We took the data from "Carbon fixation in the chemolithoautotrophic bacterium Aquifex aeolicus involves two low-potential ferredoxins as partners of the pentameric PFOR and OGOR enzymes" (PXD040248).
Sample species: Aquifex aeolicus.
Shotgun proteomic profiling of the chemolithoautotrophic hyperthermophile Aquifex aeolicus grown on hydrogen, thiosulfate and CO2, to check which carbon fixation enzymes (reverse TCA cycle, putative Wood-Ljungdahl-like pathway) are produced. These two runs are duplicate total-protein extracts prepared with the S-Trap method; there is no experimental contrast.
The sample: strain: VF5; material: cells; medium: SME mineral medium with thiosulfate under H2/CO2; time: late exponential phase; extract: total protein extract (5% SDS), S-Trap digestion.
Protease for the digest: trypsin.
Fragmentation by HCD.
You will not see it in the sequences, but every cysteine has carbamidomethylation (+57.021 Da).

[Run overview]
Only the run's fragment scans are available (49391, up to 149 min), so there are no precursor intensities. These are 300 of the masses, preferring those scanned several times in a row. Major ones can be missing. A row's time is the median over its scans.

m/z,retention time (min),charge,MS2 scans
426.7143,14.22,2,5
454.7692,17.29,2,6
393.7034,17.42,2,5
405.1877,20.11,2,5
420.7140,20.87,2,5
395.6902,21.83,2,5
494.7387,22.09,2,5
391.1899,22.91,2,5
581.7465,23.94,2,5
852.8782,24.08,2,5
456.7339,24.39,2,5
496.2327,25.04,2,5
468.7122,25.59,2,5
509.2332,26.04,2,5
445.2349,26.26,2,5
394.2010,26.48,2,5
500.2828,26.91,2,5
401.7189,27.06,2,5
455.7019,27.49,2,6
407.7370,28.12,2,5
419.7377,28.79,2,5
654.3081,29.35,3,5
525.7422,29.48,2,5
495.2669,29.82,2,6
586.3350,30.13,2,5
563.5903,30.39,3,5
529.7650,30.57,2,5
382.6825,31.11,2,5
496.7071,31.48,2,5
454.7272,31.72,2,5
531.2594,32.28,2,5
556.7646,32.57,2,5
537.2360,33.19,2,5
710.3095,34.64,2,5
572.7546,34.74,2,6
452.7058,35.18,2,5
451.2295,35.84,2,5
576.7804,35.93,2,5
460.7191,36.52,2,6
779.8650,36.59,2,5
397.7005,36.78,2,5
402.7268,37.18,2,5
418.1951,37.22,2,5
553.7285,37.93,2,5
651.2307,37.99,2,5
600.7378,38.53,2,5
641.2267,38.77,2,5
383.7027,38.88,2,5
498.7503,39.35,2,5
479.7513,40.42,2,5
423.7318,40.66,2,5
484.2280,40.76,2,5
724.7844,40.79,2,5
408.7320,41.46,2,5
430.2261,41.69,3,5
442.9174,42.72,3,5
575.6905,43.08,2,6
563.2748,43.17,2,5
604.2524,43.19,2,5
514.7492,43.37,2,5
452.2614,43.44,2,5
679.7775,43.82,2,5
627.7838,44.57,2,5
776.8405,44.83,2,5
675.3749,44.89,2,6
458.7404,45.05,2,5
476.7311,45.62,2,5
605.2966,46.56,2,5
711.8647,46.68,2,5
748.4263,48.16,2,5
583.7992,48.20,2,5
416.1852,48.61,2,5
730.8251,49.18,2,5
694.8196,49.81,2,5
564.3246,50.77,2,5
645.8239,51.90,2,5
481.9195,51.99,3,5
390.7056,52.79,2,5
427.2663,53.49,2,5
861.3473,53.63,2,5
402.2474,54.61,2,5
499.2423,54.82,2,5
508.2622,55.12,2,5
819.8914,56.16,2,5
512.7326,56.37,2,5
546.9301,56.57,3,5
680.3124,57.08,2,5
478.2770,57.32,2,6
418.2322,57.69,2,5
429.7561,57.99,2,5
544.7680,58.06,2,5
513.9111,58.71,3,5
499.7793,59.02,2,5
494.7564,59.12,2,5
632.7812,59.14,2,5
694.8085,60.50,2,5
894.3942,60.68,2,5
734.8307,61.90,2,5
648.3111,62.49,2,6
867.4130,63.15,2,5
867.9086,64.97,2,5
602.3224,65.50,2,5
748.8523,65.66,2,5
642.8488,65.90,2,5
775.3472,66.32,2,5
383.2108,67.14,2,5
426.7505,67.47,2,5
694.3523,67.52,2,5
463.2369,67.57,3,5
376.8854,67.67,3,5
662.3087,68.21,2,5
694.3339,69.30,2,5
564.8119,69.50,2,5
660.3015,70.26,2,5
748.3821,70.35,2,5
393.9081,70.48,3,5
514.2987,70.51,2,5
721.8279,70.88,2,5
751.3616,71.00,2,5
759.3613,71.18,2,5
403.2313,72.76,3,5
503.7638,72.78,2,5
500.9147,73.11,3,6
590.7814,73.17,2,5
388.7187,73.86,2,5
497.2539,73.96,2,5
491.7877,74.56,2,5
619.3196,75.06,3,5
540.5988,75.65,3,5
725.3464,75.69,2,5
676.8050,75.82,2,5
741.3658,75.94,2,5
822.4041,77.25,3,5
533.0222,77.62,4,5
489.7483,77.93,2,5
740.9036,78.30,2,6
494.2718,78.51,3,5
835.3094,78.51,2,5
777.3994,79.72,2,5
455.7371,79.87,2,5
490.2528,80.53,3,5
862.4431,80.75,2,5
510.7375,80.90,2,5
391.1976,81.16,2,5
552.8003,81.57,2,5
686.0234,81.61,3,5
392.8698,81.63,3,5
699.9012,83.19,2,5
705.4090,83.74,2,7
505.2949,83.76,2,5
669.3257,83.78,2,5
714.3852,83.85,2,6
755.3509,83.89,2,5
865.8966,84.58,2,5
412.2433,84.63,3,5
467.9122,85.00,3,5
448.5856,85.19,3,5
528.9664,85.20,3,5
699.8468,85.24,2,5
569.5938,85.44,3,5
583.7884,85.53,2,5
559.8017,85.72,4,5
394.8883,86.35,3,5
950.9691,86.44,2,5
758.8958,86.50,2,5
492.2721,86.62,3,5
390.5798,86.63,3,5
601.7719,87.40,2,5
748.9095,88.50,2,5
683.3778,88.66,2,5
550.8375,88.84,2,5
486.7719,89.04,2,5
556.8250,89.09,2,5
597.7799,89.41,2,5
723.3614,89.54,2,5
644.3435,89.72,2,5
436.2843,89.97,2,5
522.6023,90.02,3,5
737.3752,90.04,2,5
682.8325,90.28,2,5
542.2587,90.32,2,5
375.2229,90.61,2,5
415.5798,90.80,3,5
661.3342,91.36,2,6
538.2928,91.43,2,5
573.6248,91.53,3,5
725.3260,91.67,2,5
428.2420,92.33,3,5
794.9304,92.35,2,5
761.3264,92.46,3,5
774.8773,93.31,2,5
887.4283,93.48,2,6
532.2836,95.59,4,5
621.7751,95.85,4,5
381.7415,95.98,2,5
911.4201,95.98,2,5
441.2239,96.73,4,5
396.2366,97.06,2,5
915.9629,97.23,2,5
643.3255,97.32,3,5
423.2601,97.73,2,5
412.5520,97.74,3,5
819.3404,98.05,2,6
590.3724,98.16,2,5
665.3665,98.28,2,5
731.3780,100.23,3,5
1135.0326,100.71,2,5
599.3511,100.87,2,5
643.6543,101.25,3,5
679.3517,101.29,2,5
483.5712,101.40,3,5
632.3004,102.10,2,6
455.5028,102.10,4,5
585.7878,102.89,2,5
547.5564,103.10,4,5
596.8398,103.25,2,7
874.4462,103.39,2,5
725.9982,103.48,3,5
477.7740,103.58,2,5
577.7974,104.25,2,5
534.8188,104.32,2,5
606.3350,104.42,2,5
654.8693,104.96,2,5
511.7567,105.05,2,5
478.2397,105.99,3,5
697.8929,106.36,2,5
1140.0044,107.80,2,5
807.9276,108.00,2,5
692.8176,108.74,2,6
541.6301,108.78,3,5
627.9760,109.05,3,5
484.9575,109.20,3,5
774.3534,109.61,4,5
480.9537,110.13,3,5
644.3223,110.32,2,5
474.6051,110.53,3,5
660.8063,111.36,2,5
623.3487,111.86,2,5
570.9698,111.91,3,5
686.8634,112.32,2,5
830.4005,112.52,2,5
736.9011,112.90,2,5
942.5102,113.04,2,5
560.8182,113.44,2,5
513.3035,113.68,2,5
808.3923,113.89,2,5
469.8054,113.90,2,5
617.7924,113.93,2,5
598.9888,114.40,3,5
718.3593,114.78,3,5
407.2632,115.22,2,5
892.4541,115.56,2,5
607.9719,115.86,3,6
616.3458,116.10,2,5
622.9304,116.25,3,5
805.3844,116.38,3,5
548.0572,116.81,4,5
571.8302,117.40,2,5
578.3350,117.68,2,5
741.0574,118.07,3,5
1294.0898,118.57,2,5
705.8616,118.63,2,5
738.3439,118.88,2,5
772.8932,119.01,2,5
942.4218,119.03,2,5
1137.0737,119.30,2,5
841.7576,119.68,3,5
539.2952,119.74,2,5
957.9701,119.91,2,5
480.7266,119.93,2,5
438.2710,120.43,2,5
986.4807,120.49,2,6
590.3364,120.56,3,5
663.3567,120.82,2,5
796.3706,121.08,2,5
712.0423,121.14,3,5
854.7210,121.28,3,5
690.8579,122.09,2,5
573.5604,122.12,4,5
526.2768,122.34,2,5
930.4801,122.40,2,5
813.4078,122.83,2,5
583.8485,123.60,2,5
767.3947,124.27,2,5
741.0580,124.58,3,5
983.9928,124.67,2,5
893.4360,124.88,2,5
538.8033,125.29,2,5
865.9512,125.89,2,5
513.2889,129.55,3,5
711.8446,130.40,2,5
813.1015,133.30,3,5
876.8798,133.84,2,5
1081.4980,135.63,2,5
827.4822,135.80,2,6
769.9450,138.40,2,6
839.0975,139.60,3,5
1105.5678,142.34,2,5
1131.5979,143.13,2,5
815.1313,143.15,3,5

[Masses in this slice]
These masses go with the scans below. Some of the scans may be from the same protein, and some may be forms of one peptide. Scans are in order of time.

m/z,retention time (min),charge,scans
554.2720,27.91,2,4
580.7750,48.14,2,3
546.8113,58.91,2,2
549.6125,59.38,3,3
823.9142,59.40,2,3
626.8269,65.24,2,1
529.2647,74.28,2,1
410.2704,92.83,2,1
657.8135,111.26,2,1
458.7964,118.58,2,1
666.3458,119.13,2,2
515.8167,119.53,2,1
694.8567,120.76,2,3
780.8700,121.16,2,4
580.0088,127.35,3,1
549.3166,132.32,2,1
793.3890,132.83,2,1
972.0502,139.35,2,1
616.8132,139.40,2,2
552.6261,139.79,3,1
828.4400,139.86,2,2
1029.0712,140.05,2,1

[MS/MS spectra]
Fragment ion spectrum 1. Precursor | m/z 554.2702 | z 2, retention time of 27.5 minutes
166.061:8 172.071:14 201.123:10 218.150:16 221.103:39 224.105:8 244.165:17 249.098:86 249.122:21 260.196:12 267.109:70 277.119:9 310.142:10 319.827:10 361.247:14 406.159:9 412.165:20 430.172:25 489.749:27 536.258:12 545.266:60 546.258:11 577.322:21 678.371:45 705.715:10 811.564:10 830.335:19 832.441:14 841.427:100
Proposed peptides:
#1 EHYTSETLK - 0.99
Protein: Phenylalanine--tRNA ligase beta subunit (pheT, O67620)
Labelled peaks: 260.196: y2; 361.247: y3; 577.322: y5; 678.371: y6; 841.427: y7; 489.749: y8^2; 267.109: b2; 430.172: b3; 249.098: b2-H2O; 412.165: b3-H2O; 830.335: b7-H2O; 545.266: p-H2O^2

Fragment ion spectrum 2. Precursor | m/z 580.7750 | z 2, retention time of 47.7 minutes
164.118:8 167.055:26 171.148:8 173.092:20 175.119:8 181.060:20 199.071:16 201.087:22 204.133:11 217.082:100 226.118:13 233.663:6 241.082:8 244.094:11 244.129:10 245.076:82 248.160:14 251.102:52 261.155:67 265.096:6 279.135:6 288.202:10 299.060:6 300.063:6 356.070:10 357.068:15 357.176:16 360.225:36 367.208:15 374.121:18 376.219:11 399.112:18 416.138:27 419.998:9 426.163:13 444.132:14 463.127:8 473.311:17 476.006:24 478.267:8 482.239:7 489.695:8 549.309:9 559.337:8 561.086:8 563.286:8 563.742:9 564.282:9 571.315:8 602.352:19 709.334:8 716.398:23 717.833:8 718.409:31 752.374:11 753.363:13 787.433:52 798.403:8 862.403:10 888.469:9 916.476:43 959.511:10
Proposed peptides:
#1 DEEANELVNK - 0.99
Protein: Phenylalanine--tRNA ligase beta subunit (pheT, O67620)
Labelled peaks: 261.155: y2; 360.225: y3; 473.311: y4; 602.352: y5; 716.398: y6; 787.433: y7; 916.476: y8; 245.076: b2; 374.121: b3; 244.129: y2-NH3; 217.082: a2; 173.092: int(EA-CO); 201.087: int(EA); 244.094: int(NE); 357.176: int(NEL)

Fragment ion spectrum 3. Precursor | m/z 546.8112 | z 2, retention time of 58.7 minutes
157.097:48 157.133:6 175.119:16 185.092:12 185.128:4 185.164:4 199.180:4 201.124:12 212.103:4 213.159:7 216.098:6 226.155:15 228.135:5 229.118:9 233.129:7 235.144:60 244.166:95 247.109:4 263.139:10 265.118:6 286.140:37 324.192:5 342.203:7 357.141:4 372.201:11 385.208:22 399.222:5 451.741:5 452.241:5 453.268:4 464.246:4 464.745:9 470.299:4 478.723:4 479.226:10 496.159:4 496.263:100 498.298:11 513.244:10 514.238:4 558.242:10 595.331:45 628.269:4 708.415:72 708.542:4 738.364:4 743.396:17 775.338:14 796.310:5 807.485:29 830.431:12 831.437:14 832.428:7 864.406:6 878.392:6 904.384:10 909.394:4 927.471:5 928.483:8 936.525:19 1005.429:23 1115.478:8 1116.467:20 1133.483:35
Proposed peptides:
#1 GVEVLVPSHR - 0.99
Protein: Phenylalanine--tRNA ligase beta subunit (pheT, O67620)
Labelled peaks: 175.119: y1; 496.263: y4; 595.331: y5; 708.415: y6; 807.485: y7; 936.525: y8; 157.097: b2; 286.140: b3; 385.208: b4; 185.092: int(PS); 185.164: int(VL-CO); 201.124: int(VE-CO); 213.159: int(VL); 229.118: int(VE); 324.192: int(EVL-H2O); 342.203: int(EVL)

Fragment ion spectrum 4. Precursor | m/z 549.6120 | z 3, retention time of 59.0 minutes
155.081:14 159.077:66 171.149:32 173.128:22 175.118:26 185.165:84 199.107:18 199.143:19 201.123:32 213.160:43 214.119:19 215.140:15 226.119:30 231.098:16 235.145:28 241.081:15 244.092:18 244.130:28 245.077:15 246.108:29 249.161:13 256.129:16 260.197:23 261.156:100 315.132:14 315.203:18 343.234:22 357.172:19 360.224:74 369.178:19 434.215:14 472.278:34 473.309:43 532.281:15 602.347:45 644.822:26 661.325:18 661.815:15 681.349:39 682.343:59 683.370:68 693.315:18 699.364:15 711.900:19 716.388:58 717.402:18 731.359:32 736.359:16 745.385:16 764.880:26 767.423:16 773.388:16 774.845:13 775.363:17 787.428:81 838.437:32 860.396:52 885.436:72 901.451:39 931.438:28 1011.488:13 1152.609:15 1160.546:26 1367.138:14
Relative to scan 2, the neutral mass is about 486.28 Da heavier. Recurring here: scan 2's y2, y3, y4, y5, y6 and y7. Shifted by that mass: that scan's b2 to 731.359 (b7 here), b3 to 860.396 (b8 here).
Proposed peptides:
#1 TGSLKDEEANELVNK - 0.99
Protein: Phenylalanine--tRNA ligase beta subunit (pheT, O67620)
Labelled peaks: 261.156: y2; 360.224: y3; 473.309: y4; 602.347: y5; 716.388: y6; 787.428: y7; 1160.546: y10; 644.822: y11^2; 773.388: y14^2; 159.077: b2; 246.108: b3; 731.359: b7; 860.396: b8; 931.438: b9; 244.130: y2-NH3; 699.364: y6-NH3; 736.359: y13-NH3^2; 764.880: y14-NH3^2; 235.145: b5-H2O^2; 357.172: b7-H2O^2; 173.128: int(SL-CO); 185.165: int(LV-CO); 201.123: int(SL); 213.160: int(LV); 214.119: int(VN); 244.092: int(NE); 245.077: int(DE); 315.132: int(EAN)

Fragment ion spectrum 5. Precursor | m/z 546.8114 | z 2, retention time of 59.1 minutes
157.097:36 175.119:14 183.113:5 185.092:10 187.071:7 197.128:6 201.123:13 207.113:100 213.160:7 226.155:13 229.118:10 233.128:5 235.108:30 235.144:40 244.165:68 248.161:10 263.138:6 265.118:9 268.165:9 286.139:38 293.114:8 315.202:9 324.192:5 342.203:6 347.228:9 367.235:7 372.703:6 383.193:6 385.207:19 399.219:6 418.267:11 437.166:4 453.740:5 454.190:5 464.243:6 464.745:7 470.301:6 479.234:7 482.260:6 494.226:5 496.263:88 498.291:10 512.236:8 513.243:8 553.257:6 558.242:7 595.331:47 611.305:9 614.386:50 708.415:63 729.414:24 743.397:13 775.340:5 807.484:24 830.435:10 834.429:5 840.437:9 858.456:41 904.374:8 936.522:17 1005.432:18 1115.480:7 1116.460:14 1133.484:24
Same precursor as scan 3 and at about the same time. The peaks in common include that scan's b3, b4, y1, y4, y5, y6, y7 and y8.
Proposed peptides:
#1 GVEVLVPSHR - 0.99
Protein: Phenylalanine--tRNA ligase beta subunit (pheT, O67620)
Labelled peaks: 175.119: y1; 496.263: y4; 595.331: y5; 708.415: y6; 807.484: y7; 936.522: y8; 157.097: b2; 286.139: b3; 385.207: b4; 498.291: b5; 479.234: y4-NH3; 324.192: int(EVL-H2O); 342.203: int(EVL)

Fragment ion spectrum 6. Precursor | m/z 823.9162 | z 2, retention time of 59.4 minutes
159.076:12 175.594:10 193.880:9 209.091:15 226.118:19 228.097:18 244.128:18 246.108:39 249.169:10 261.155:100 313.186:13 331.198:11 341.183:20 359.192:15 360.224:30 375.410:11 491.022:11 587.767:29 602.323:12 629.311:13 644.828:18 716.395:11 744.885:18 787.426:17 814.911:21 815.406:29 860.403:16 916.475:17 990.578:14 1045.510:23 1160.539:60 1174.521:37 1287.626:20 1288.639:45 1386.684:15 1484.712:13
The same neutral mass as scan 4, at another charge and at about the same time. The peaks in common include scan 4's b3, b8, y2, y3, y6, y7, y10 and y11^2.
Proposed peptides:
#1 TGSLKDEEANELVNK - 0.99
Protein: Phenylalanine--tRNA ligase beta subunit (pheT, O67620)
Labelled peaks: 261.155: y2; 360.224: y3; 716.395: y6; 787.426: y7; 916.475: y8; 1045.510: y9; 1160.539: y10; 1288.639: y11; 644.828: y11^2; 744.885: y13^2; 159.076: b2; 246.108: b3; 359.192: b4; 602.323: b6; 860.403: b8; 1174.521: b11; 587.767: b11^2; 1287.626: b12; 1386.684: b13; 244.128: y2-NH3; 228.097: b3-H2O; 341.183: b4-H2O; 331.198: a4; 814.911: p-H2O^2; 815.406: p-NH3^2

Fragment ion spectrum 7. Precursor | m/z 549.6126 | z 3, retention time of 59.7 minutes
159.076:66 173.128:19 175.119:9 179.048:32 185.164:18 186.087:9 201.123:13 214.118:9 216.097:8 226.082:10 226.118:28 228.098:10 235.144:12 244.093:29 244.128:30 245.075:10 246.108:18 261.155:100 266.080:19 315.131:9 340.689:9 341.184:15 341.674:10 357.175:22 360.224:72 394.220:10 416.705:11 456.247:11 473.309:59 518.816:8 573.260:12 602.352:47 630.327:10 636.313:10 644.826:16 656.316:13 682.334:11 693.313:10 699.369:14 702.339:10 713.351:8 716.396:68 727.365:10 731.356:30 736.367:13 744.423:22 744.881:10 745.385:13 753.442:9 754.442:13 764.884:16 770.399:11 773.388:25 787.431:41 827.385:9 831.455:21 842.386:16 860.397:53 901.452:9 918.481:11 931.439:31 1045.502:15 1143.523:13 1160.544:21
Same precursor as scan 4. Shared peaks include that scan's y3, y4, y5, y6, y7, y10, y11^2 and y14^2.
Proposed peptides:
#1 TGSLKDEEANELVNK - 0.99
Protein: Phenylalanine--tRNA ligase beta subunit (pheT, O67620)
Labelled peaks: 261.155: y2; 360.224: y3; 473.309: y4; 602.352: y5; 716.396: y6; 787.431: y7; 394.220: y7^2; 1160.544: y10; 644.826: y11^2; 744.881: y13^2; 773.388: y14^2; 159.076: b2; 246.108: b3; 731.356: b7; 860.397: b8; 931.439: b9; 244.128: y2-NH3; 699.369: y6-NH3; 770.399: y7-NH3; 1143.523: y10-NH3; 636.313: y11-NH3^2; 736.367: y13-NH3^2; 764.884: y14-NH3^2; 228.098: b3-H2O; 341.184: b4-H2O; 235.144: b5-H2O^2; 713.351: b7-H2O; 357.175: b7-H2O^2; 842.386: b8-H2O; 173.128: int(SL-CO); 186.087: int(AN); 201.123: int(SL); 214.118: int(VN); 216.097: int(NE-CO); 226.082: int(NE-H2O); 244.093: int(NE); 245.075: int(DE); 315.131: int(EAN); 456.247: int(NELV); 745.385: y13^2 13C

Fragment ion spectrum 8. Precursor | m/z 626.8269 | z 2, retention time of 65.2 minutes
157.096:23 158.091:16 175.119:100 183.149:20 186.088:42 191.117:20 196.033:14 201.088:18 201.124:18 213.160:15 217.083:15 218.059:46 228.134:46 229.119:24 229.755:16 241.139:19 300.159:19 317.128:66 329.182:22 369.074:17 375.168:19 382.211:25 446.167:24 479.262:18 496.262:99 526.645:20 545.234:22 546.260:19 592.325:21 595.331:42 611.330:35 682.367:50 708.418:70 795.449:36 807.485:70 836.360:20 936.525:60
Relative to scan 5, this peptide measures about 160.03 Da heavier. The peaks in common include that scan's y1, y4, y5, y6, y7 and y8. Shifted by that mass: that scan's b2 to 317.128 (b3 here), b3 to 446.167 (b4 here), b4 to 545.234 (b5 here).
Proposed peptides:
#1 CGVEVLVPSHR - 0.99
Protein: Phenylalanine--tRNA ligase beta subunit (pheT, O67620)
Labelled peaks: 175.119: y1; 496.262: y4; 595.331: y5; 708.418: y6; 807.485: y7; 936.525: y8; 218.059: b2; 317.128: b3; 446.167: b4; 545.234: b5; 158.091: y1-NH3; 201.124: int(VE-CO); 213.160: int(VL); 229.119: int(VE)
Apparently also in the isolation window: VGAEVIAHEGLR [z=2] - 157.096: b2; 228.134: b3; 611.330: y5; 682.367: y6; 795.449: y7

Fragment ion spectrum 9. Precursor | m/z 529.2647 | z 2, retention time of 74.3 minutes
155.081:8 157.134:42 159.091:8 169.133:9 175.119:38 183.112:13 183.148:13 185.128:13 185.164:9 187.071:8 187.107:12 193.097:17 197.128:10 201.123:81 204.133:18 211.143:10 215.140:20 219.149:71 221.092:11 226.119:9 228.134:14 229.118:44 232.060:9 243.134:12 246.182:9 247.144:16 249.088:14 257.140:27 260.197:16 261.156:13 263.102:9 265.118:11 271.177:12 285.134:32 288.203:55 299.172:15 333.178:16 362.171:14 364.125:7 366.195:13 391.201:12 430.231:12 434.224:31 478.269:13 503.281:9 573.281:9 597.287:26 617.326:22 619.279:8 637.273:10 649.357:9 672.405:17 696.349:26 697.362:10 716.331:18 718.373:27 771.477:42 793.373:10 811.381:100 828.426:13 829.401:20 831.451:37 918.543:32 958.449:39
Proposed peptides:
#1 VFDVYTGEK - 0.99
Protein: Phenylalanine--tRNA ligase beta subunit (pheT, O67620)
Labelled peaks: 333.178: y3; 434.224: y4; 597.287: y5; 696.349: y6; 811.381: y7; 958.449: y8; 247.144: b2; 362.171: b3; 793.373: y7-H2O; 219.149: a2

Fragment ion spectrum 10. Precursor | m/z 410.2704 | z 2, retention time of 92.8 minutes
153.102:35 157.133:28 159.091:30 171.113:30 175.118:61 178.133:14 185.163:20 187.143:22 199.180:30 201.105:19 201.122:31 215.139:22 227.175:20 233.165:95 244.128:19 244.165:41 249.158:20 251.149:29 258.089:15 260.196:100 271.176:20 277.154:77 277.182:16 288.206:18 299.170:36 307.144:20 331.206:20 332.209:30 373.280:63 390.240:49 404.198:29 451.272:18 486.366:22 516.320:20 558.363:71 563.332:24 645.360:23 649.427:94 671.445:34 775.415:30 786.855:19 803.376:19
Proposed peptides:
#1 AVYLILK - 0.95
Protein: Phenylalanine--tRNA ligase beta subunit (pheT, O67620)
Labelled peaks: 260.196: y2; 373.280: y3; 486.366: y4; 649.427: y5; 171.113: b2; 153.102: b2-H2O; 390.240: int(YLI)

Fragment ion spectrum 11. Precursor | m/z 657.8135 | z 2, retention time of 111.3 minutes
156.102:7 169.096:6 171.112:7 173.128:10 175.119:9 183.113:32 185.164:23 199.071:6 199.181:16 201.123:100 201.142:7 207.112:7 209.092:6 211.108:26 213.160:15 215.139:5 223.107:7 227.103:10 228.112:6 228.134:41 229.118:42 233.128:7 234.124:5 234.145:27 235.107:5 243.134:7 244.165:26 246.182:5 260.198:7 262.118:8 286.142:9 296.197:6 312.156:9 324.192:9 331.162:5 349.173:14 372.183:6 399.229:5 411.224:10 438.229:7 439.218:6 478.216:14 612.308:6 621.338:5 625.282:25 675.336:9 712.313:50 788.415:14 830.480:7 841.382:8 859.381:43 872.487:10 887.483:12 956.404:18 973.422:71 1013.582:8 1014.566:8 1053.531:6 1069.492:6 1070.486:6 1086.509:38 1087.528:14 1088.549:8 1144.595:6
Proposed peptides:
#1 EVINFSFEDSK - 0.99
Protein: Phenylalanine--tRNA ligase beta subunit (pheT, O67620)
Labelled peaks: 234.145: y2; 349.173: y3; 478.216: y4; 625.282: y5; 712.313: y6; 859.381: y7; 973.422: y8; 1086.509: y9; 229.118: b2; 331.162: y3-H2O; 956.404: y8-NH3; 211.108: b2-H2O; 324.192: b3-H2O; 439.218: b4-NH3; 201.123: a2; 185.164: int(VI-CO); 207.112: int(FS-CO); 213.160: int(VI); 228.134: int(IN); 234.124: int(NF-CO); 235.107: int(FS); 262.118: int(NF)

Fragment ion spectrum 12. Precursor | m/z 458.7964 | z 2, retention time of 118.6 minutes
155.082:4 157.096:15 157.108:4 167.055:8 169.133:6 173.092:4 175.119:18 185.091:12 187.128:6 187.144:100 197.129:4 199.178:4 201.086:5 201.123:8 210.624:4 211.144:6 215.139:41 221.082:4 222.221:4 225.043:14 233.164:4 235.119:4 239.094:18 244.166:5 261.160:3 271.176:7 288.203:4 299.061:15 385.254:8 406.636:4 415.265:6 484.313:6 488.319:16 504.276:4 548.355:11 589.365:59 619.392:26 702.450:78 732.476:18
Proposed peptides:
#1 TLITSLLR - 0.99
Protein: Phenylalanine--tRNA ligase beta subunit (pheT, O67620)
Labelled peaks: 175.119: y1; 288.203: y2; 488.319: y4; 589.365: y5; 702.450: y6; 215.139: b2; 157.108: y1-H2O; 271.176: y2-NH3; 197.129: b2-H2O; 187.144: a2; 201.123: int(SL)

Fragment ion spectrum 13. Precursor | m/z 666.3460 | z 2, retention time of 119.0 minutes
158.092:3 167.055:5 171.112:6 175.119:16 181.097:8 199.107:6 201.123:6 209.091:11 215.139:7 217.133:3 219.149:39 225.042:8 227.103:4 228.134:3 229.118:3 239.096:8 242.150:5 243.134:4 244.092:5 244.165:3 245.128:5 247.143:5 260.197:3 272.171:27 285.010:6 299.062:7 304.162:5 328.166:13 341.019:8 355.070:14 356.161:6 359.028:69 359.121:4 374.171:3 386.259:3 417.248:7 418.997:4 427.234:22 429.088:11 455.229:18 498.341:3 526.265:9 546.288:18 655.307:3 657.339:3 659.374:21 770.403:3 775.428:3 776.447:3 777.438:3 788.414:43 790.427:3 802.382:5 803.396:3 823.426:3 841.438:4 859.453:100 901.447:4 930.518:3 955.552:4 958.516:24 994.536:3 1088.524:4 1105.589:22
Proposed peptides:
#1 EPFVAEIEIER - 0.99
Protein: Phenylalanine--tRNA ligase beta subunit (pheT, O67620)
Labelled peaks: 175.119: y1; 304.162: y2; 417.248: y3; 546.288: y4; 659.374: y5; 788.414: y6; 859.453: y7; 958.516: y8; 1105.589: y9; 227.103: b2; 374.171: b3; 158.092: y1-NH3; 770.403: y6-H2O; 841.438: y7-H2O; 209.091: b2-H2O; 356.161: b3-H2O; 455.229: b4-H2O; 526.265: b5-H2O; 655.307: b6-H2O; 199.107: a2; 657.339: p-H2O^2; 171.112: int(VA); 215.139: int(EI-CO); 217.133: int(PF-CO); 219.149: int(FV-CO); 243.134: int(EI); 245.128: int(PF); 247.143: int(FV)

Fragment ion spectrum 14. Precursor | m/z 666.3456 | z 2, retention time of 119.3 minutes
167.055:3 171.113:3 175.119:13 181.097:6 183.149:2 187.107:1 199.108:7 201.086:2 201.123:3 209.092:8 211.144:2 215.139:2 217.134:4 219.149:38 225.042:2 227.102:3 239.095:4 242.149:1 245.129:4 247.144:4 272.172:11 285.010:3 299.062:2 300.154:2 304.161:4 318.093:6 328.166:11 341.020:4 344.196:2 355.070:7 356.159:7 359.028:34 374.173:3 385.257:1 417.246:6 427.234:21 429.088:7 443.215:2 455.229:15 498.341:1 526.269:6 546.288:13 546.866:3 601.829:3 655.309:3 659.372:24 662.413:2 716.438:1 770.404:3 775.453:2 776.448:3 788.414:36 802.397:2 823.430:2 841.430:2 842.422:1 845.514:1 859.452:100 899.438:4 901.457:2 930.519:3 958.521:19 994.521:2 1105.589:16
Same precursor as scan 13 and at about the same time. Recurring here: scan 13's y2, y3, y4, y5, y6, y7, y8 and y9.
Proposed peptides:
#1 EPFVAEIEIER - 0.99
Protein: Phenylalanine--tRNA ligase beta subunit (pheT, O67620)
Labelled peaks: 175.119: y1; 304.161: y2; 417.246: y3; 546.288: y4; 659.372: y5; 788.414: y6; 859.452: y7; 958.521: y8; 1105.589: y9; 601.829: y10^2; 227.102: b2; 374.173: b3; 770.404: y6-H2O; 842.422: y7-NH3; 209.092: b2-H2O; 356.159: b3-H2O; 455.229: b4-H2O; 526.269: b5-H2O; 655.309: b6-H2O; 199.108: a2; 171.113: int(VA); 201.086: int(AE); 217.134: int(PF-CO); 219.149: int(FV-CO); 245.129: int(PF); 247.144: int(FV); 300.154: int(VAE); 344.196: int(PFV); 443.215: int(AEIE)

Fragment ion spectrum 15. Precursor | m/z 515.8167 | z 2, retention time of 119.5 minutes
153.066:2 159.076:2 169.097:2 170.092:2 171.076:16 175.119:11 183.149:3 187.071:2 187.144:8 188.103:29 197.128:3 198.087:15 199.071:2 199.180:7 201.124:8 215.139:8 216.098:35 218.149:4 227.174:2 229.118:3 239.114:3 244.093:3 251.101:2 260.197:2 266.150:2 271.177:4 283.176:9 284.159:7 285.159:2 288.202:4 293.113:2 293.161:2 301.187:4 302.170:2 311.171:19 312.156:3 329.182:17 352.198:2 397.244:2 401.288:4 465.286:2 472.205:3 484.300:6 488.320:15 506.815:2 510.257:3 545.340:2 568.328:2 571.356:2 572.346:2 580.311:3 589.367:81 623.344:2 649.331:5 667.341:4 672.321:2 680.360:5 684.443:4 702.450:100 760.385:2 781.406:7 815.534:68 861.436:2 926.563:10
Compared with scan 12, the neutral mass is about 114.04 Da heavier. Recurring here: scan 12's y1, y2, y4, y5 and y6. Shifted by that mass: that scan's b2 to 329.182 (b3 here).
Proposed peptides:
#1 NTLITSLLR - 0.99
Protein: Phenylalanine--tRNA ligase beta subunit (pheT, O67620)
Labelled peaks: 175.119: y1; 288.202: y2; 401.288: y3; 488.320: y4; 589.367: y5; 702.450: y6; 815.534: y7; 216.098: b2; 329.182: b3; 271.177: y2-NH3; 571.356: y5-H2O; 572.346: y5-NH3; 684.443: y6-H2O; 198.087: b2-H2O; 199.071: b2-NH3; 311.171: b3-H2O; 312.156: b3-NH3; 188.103: a2; 301.187: a3; 506.815: p-H2O^2; 187.144: int(TL-CO); 197.128: int(TL-H2O); 199.180: int(LI-CO); 201.124: int(SL); 215.139: int(TL); 227.174: int(LI); 284.159: int(ITS-H2O); 302.170: int(ITS)
Apparently also in the isolation window: HTIIDSVTGLYEAK [z=3] - 218.149: y2; 239.114: b2; 352.198: b3; 510.257: y4; 580.311: b5; 623.344: y5; 667.341: b6; 680.360: y6; 781.406: y7

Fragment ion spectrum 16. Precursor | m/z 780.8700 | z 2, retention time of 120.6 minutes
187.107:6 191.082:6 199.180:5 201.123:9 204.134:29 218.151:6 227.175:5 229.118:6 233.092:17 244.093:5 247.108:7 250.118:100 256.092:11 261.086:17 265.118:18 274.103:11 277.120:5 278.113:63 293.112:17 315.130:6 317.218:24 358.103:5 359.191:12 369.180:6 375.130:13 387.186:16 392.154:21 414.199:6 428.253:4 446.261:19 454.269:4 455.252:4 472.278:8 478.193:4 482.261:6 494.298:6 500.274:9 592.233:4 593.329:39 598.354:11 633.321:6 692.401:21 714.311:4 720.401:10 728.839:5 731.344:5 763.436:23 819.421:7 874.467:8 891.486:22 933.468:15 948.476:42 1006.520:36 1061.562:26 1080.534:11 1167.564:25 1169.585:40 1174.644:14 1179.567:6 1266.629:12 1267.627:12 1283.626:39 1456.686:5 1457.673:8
Proposed peptides:
#1 NYNYDQAVFELGK - 0.99
Protein: Phenylalanine--tRNA ligase beta subunit (pheT, O67620)
Labelled peaks: 204.134: y2; 317.218: y3; 446.261: y4; 593.329: y5; 692.401: y6; 763.436: y7; 891.486: y8; 1006.520: y9; 1169.585: y10; 1283.626: y11; 278.113: b2; 392.154: b3; 187.107: y2-NH3; 428.253: y4-H2O; 874.467: y8-NH3; 261.086: b2-NH3; 375.130: b3-NH3; 250.118: a2; 244.093: int(DQ); 277.120: int(FE); 315.130: int(DQA); 414.199: int(DQAV); 478.193: int(YDQA)
Apparently also in the isolation window: GTDILLGGNPEYLAK [z=2] - 218.151: y2; 274.103: b3; 387.186: b4; 494.298: y4; 500.274: b5; 948.476: y9; 1061.562: y10; 1174.644: y11

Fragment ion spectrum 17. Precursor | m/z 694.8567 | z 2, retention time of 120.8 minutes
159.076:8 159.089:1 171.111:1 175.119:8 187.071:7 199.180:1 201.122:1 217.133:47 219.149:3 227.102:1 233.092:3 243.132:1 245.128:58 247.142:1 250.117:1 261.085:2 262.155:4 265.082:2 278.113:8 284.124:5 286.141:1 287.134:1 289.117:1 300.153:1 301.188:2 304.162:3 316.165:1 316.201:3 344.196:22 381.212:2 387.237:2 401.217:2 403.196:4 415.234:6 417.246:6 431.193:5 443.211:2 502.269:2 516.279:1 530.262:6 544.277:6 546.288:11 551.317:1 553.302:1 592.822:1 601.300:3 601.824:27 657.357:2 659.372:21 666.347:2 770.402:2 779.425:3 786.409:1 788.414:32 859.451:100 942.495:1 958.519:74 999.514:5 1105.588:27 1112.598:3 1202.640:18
Against scan 13, this peptide measures about 57.02 Da heavier. Shared peaks include that scan's y2, y3, y4, y5, y6, y7, y8 and y9. Shifted by that mass: scan 13's b2 to 284.124 (b3 here), b3 to 431.193 (b4 here).
Proposed peptides:
#1 GEPFVAEIEIER - 0.99
Protein: Phenylalanine--tRNA ligase beta subunit (pheT, O67620)
Labelled peaks: 175.119: y1; 304.162: y2; 417.246: y3; 546.288: y4; 659.372: y5; 788.414: y6; 859.451: y7; 958.519: y8; 1105.588: y9; 553.302: y9^2; 1202.640: y10; 601.824: y10^2; 666.347: y11^2; 187.071: b2; 284.124: b3; 431.193: b4; 530.262: b5; 601.300: b6; 287.134: y2-NH3; 770.402: y6-H2O; 592.822: y10-H2O^2; 159.076: a2; 403.196: a4; 502.269: a5; 171.111: int(VA); 217.133: int(PF-CO); 219.149: int(FV-CO); 227.102: int(EP); 243.132: int(EI); 245.128: int(PF); 247.142: int(FV); 300.153: int(VAE); 344.196: int(PFV); 415.234: int(PFVA); 443.211: int(AEIE); 544.277: int(PFVAE); 657.357: int(PFVAEI)

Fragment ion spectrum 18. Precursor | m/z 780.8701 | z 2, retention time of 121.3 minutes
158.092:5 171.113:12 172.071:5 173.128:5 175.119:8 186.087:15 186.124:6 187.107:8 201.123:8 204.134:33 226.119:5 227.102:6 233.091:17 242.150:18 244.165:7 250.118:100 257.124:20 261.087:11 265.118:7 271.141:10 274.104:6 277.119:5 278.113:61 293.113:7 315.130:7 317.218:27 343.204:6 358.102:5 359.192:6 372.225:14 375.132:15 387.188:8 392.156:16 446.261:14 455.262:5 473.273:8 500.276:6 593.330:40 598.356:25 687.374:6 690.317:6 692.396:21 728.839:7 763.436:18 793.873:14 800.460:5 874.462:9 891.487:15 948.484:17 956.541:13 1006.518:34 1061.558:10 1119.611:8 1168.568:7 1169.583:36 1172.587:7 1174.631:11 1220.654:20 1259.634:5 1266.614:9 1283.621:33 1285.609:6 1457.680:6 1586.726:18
The same precursor as scan 16. The peaks in common include that scan's y4, y5, y6, y7, y8, y9, y10 and y11.
Proposed peptides:
#1 NYNYDQAVFELGK - 0.99
Protein: Phenylalanine--tRNA ligase beta subunit (pheT, O67620)
Labelled peaks: 204.134: y2; 317.218: y3; 446.261: y4; 593.330: y5; 692.396: y6; 763.436: y7; 891.487: y8; 1006.518: y9; 1169.583: y10; 1283.621: y11; 278.113: b2; 392.156: b3; 186.124: y2-H2O; 187.107: y2-NH3; 874.462: y8-NH3; 261.087: b2-NH3; 375.132: b3-NH3; 250.118: a2; 171.113: int(AV); 277.119: int(FE); 315.130: int(DQA)

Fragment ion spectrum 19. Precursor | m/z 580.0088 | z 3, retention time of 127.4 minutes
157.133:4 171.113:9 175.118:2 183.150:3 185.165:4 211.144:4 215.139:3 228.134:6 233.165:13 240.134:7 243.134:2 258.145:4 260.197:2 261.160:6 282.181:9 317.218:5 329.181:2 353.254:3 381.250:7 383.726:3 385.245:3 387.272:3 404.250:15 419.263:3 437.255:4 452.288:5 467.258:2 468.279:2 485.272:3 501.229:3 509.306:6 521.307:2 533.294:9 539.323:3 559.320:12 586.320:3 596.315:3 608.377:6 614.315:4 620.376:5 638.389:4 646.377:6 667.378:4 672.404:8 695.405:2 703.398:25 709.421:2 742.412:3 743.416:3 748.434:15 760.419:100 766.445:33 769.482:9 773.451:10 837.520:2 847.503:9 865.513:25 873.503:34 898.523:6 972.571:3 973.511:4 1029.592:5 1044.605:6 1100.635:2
Proposed peptides:
#1 EKPLAVAGVIGGLESGIK - 0.99
Protein: Phenylalanine--tRNA ligase beta subunit (pheT, O67620)
Labelled peaks: 260.197: y2; 317.218: y3; 404.250: y4; 533.294: y5; 646.377: y6; 703.398: y7; 760.419: y8; 873.503: y9; 437.255: y9^2; 972.571: y10; 1029.592: y11; 1100.635: y12; 258.145: b2; 468.279: b4; 539.323: b5; 638.389: b6; 709.421: b7; 766.445: b8; 383.726: b8^2; 865.513: b9; 742.412: y8-H2O; 240.134: b2-H2O; 521.307: b5-H2O; 261.160: b5-H2O^2; 620.376: b6-H2O; 748.434: b8-H2O; 847.503: b9-H2O; 509.306: b11-H2O^2; 837.520: a9; 183.150: int(PL-CO); 211.144: int(PL); 215.139: int(LE-CO); 228.134: int(VAG); 243.134: int(LE); 282.181: int(PLA); 381.250: int(PLAV); 452.288: int(PLAVA)
Apparently also in the isolation window: IGITTIGDLVR [z=2] - 171.113: b2; 175.118: y1; 385.245: b4; 387.272: y3; 559.320: y5; 672.404: y6; 773.451: y7; 1044.605: y10

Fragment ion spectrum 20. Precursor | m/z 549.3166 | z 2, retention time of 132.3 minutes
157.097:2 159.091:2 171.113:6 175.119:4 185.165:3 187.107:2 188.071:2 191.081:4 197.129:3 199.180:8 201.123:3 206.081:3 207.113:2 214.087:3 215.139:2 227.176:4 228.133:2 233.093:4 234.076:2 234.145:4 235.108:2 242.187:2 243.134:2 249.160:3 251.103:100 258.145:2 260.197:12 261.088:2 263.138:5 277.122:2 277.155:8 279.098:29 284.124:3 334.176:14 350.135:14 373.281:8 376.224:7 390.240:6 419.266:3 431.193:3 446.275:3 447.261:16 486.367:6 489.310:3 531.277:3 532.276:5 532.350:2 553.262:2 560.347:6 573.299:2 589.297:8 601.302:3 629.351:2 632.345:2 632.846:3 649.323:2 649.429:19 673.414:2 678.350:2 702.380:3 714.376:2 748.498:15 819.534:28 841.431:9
Relative to scan 10, the neutral mass is about 278.09 Da heavier. The peaks in common include that scan's y2, y3, y4 and y5.
Proposed peptides:
#1 DYAVYLILK - 0.99
Protein: Phenylalanine--tRNA ligase beta subunit (pheT, O67620)
Labelled peaks: 260.197: y2; 373.281: y3; 486.367: y4; 649.429: y5; 748.498: y6; 819.534: y7; 279.098: b2; 350.135: b3; 242.187: y2-H2O; 261.088: b2-H2O; 431.193: b4-H2O; 251.103: a2; 171.113: int(AV); 199.180: int(LI-CO); 207.113: int(YA-CO); 227.176: int(LI); 235.108: int(YA); 249.160: int(YL-CO); 263.138: int(VY); 277.155: int(YL); 334.176: int(YAV); 376.224: int(VYL); 390.240: int(YLI); 447.261: int(AVYL); 489.310: int(VYLI)

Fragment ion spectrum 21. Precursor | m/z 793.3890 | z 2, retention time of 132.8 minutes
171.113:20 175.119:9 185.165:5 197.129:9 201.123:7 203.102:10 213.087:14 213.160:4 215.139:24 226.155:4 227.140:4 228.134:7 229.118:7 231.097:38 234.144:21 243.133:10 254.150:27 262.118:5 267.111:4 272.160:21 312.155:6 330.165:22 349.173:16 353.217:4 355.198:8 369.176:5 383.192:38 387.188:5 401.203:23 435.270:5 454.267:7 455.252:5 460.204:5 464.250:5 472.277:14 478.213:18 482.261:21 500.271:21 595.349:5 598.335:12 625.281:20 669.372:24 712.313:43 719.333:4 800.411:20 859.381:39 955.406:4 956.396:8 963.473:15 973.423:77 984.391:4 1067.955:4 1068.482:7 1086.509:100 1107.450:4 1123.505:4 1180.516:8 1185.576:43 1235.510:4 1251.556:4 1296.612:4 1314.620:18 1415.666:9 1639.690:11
Relative to scan 11, this peptide measures about 271.15 Da heavier. Recurring here: that scan's y2, y3, y4, y5, y6, y7, y8 and y9. Shifted by that mass: scan 11's b2 to 500.271 (b5 here).
Proposed peptides:
#1 GLTEVINFSFEDSK - 0.99
Protein: Phenylalanine--tRNA ligase beta subunit (pheT, O67620)
Labelled peaks: 234.144: y2; 349.173: y3; 478.213: y4; 625.281: y5; 712.313: y6; 859.381: y7; 973.423: y8; 1086.509: y9; 1185.576: y10; 1314.620: y11; 1415.666: y12; 171.113: b2; 272.160: b3; 401.203: b4; 500.271: b5; 460.204: y4-H2O; 955.406: y8-H2O; 956.396: y8-NH3; 1296.612: y11-H2O; 254.150: b3-H2O; 383.192: b4-H2O; 482.261: b5-H2O; 595.349: b6-H2O; 472.277: a5; 185.165: int(VI-CO); 197.129: int(LT-H2O); 201.123: int(EV-CO); 203.102: int(TE-CO); 213.087: int(TE-H2O); 213.160: int(VI); 215.139: int(LT); 228.134: int(IN); 229.118: int(EV); 231.097: int(TE); 262.118: int(NF); 312.155: int(TEV-H2O); 330.165: int(TEV)
Apparently also in the isolation window: ELVEEHPMCAGCYMAYFIR [z=3] - 175.119: y1; 243.133: b2; 435.270: y3; 598.335: y4; 669.372: y5; 800.411: y6; 963.473: y7; 1123.505: y8; 1251.556: y10; 1639.690: y13

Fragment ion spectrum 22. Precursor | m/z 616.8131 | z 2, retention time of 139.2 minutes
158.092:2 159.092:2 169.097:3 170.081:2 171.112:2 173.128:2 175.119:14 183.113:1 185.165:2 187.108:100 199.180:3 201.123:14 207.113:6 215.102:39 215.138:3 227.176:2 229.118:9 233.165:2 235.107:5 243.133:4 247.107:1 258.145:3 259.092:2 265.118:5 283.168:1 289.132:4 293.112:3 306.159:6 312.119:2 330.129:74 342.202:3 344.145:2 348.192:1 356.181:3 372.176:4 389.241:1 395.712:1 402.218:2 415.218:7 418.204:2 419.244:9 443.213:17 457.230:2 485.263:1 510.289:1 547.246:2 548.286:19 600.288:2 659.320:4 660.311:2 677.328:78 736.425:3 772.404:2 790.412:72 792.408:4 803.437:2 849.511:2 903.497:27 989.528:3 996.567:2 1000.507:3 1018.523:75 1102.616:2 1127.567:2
Proposed peptides:
#1 DVDLIEEIMR - 0.99
Protein: Phenylalanine--tRNA ligase beta subunit (pheT, O67620)
Labelled peaks: 175.119: y1; 306.159: y2; 419.244: y3; 548.286: y4; 677.328: y5; 790.412: y6; 395.712: y6^2; 903.497: y7; 1018.523: y8; 215.102: b2; 330.129: b3; 443.213: b4; 158.092: y1-NH3; 289.132: y2-NH3; 402.218: y3-NH3; 659.320: y5-H2O; 772.404: y6-H2O; 1000.507: y8-H2O; 312.119: b3-H2O; 187.108: a2; 415.218: a4; 199.180: int(LI-CO); 201.123: int(DL-CO); 215.138: int(IE-CO); 227.176: int(LI); 229.118: int(DL); 243.133: int(IE); 259.092: int(EE); 342.202: int(DLI); 372.176: int(IEE); 485.263: int(LIEE)

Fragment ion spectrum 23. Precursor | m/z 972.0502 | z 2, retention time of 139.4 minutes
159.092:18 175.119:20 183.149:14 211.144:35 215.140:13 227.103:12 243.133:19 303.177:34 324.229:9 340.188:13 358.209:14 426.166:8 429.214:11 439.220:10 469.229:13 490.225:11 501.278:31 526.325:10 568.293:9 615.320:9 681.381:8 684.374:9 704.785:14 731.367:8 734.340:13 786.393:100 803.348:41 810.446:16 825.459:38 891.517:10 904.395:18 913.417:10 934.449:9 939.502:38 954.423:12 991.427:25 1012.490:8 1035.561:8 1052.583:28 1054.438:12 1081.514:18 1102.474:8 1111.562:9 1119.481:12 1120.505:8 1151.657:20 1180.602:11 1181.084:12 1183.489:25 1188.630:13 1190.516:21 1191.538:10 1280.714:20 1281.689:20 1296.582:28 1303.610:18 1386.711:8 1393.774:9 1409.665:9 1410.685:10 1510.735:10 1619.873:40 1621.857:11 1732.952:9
Proposed peptides:
#1 LPLPELEVINPLNPTQR - 0.99
Protein: Phenylalanine--tRNA ligase beta subunit (pheT, O67620)
Labelled peaks: 175.119: y1; 303.177: y2; 501.278: y4; 615.320: y5; 825.459: y7; 939.502: y8; 1052.583: y9; 1151.657: y10; 1393.774: y12; 1619.873: y14; 810.446: y14^2; 1732.952: y15; 211.144: b2; 324.229: b3; 891.517: b8; 1035.561: y9-NH3; 183.149: a2; 340.188: int(LPE); 469.229: int(PELE); 568.293: int(PELEV); 681.381: int(PELEVI)

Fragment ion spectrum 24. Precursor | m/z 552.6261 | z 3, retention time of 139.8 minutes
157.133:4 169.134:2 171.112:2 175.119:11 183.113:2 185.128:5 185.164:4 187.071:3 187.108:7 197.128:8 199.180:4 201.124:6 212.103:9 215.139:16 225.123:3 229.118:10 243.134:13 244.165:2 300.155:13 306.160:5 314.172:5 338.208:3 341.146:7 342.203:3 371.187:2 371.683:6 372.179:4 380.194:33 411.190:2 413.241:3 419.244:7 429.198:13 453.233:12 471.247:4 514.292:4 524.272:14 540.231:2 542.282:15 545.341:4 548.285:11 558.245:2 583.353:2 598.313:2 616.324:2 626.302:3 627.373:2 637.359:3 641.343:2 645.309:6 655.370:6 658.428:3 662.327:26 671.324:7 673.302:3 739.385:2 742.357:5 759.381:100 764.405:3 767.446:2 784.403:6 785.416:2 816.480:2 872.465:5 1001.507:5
Proposed peptides:
#1 EILDALEIPNEIMR - 0.99
Protein: Phenylalanine--tRNA ligase beta subunit (pheT, O67620)
Labelled peaks: 175.119: y1; 306.160: y2; 419.244: y3; 548.285: y4; 662.327: y5; 759.381: y6; 380.194: y6^2; 872.465: y7; 1001.507: y8; 243.134: b2; 471.247: b4; 542.282: b5; 655.370: b6; 784.403: b7; 645.309: y5-NH3; 742.357: y6-NH3; 371.187: y6-H2O^2; 371.683: y6-NH3^2; 225.123: b2-H2O; 338.208: b3-H2O; 453.233: b4-H2O; 524.272: b5-H2O; 637.359: b6-H2O; 215.139: a2; 627.373: a6; 157.133: int(AL-CO); 185.128: int(AL); 187.071: int(DA); 201.124: int(LD-CO); 212.103: int(PN); 229.118: int(LD); 300.155: int(LDA); 314.172: int(ALE); 341.146: int(PNE); 342.203: int(ILD); 413.241: int(ILDA); 429.198: int(DALE)

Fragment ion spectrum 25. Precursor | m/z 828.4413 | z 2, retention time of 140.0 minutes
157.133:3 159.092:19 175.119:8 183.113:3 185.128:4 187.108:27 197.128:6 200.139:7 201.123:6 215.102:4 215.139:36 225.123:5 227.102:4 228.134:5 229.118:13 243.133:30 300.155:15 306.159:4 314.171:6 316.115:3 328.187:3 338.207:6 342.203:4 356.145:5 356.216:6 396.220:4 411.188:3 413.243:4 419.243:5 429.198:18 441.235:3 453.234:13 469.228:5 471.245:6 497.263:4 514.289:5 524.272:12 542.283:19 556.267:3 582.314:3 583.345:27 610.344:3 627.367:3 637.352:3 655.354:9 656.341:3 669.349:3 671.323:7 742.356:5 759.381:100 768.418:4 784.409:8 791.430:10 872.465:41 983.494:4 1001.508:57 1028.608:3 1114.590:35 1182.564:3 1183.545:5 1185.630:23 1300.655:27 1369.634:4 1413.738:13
The same neutral mass as scan 24, in a different charge state and at about the same time. The peaks in common include scan 24's b5, b7, y1, y2, y3, y6, y7 and y8.
Proposed peptides:
#1 EILDALEIPNEIMR - 0.99
Protein: Phenylalanine--tRNA ligase beta subunit (pheT, O67620)
Labelled peaks: 175.119: y1; 306.159: y2; 419.243: y3; 759.381: y6; 872.465: y7; 1001.508: y8; 1114.590: y9; 1185.630: y10; 1300.655: y11; 1413.738: y12; 243.133: b2; 356.216: b3; 471.245: b4; 542.283: b5; 784.409: b7; 742.356: y6-NH3; 983.494: y8-H2O; 225.123: b2-H2O; 338.207: b3-H2O; 453.234: b4-H2O; 524.272: b5-H2O; 637.352: b6-H2O; 215.139: a2; 514.289: a5; 157.133: int(AL-CO); 185.128: int(AL); 201.123: int(LD-CO); 229.118: int(LD); 300.155: int(LDA); 314.171: int(ALE); 342.203: int(ILD); 429.198: int(DALE)

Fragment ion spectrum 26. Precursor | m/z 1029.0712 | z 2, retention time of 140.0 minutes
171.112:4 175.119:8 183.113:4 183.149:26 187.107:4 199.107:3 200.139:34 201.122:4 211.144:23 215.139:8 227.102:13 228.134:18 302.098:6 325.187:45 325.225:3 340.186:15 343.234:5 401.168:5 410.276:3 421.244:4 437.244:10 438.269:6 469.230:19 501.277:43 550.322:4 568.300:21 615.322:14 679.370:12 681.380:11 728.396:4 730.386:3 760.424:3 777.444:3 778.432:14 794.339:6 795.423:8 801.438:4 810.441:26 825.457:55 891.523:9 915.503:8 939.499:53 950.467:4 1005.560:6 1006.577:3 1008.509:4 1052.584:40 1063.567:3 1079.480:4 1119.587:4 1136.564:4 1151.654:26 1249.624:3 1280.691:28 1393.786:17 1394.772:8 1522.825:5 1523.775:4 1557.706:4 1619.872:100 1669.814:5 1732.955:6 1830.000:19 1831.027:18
Relative to scan 23, this peptide measures about 114.04 Da heavier. Shared peaks include scan 23's y7, y8, y9, y10, y12, y14, y14^2 and y15. Moved by the same mass: scan 23's b2 to 325.187 (b3 here), b3 to 438.269 (b4 here), b8 to 1005.560 (b9 here).
Proposed peptides:
#1 NLPLPELEVINPLNPTQR - 0.99
Protein: Phenylalanine--tRNA ligase beta subunit (pheT, O67620)
Labelled peaks: 175.119: y1; 501.277: y4; 615.322: y5; 728.396: y6; 825.457: y7; 939.499: y8; 1052.584: y9; 1151.654: y10; 1280.691: y11; 1393.786: y12; 1522.825: y13; 1619.872: y14; 810.441: y14^2; 1732.955: y15; 1830.000: y16; 915.503: y16^2; 228.134: b2; 325.187: b3; 438.269: b4; 777.444: b7; 1005.560: b9; 801.438: y14-H2O^2; 421.244: b4-NH3; 760.424: b7-NH3; 200.139: a2; 410.276: a4; 171.112: int(PT-CO); 183.149: int(LP-CO); 199.107: int(PT); 211.144: int(LP); 227.102: int(PE); 340.186: int(LPE); 469.230: int(PELE); 550.322: int(PLPEL); 568.300: int(PELEV); 679.370: int(PLPELE); 681.380: int(PELEVI)

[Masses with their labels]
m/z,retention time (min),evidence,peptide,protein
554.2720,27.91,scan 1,EHYTSETLK,pheT
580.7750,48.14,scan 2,DEEANELVNK,pheT
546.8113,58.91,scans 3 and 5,GVEVLVPSHR,pheT
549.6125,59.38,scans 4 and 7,TGSLKDEEANELVNK,pheT
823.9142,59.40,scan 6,TGSLKDEEANELVNK,pheT
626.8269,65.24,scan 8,CGVEVLVPSHR,pheT
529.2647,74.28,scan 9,VFDVYTGEK,pheT
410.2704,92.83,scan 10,AVYLILK,pheT
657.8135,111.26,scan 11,EVINFSFEDSK,pheT
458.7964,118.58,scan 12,TLITSLLR,pheT
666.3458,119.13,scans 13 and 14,EPFVAEIEIER,pheT
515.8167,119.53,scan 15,NTLITSLLR,pheT
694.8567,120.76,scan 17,GEPFVAEIEIER,pheT
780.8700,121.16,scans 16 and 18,NYNYDQAVFELGK,pheT
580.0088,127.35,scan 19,EKPLAVAGVIGGLESGIK,pheT
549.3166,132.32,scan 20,DYAVYLILK,pheT
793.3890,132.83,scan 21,GLTEVINFSFEDSK,pheT
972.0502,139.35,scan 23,LPLPELEVINPLNPTQR,pheT
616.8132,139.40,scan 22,DVDLIEEIMR,pheT
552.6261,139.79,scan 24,EILDALEIPNEIMR,pheT
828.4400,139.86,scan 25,EILDALEIPNEIMR,pheT
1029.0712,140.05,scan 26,NLPLPELEVINPLNPTQR,pheT

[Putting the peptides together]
- Scans 1, 2, 3, 4, 5, 6, 7, 8, 9, 10, 11, 12, 13, 14, 15, 16, 17, 18, 19, 20, 21, 22, 23, 24, 25 and 26: 20 peptides of Phenylalanine--tRNA ligase beta subunit (pheT, O67620). These scans cover residues 303-320, 369-377, 421-445, 452-461, 466-474, 497-510, 516-533, 537-545, 553-565, 656-667, 720-728 and 746-760 of its 775 residues.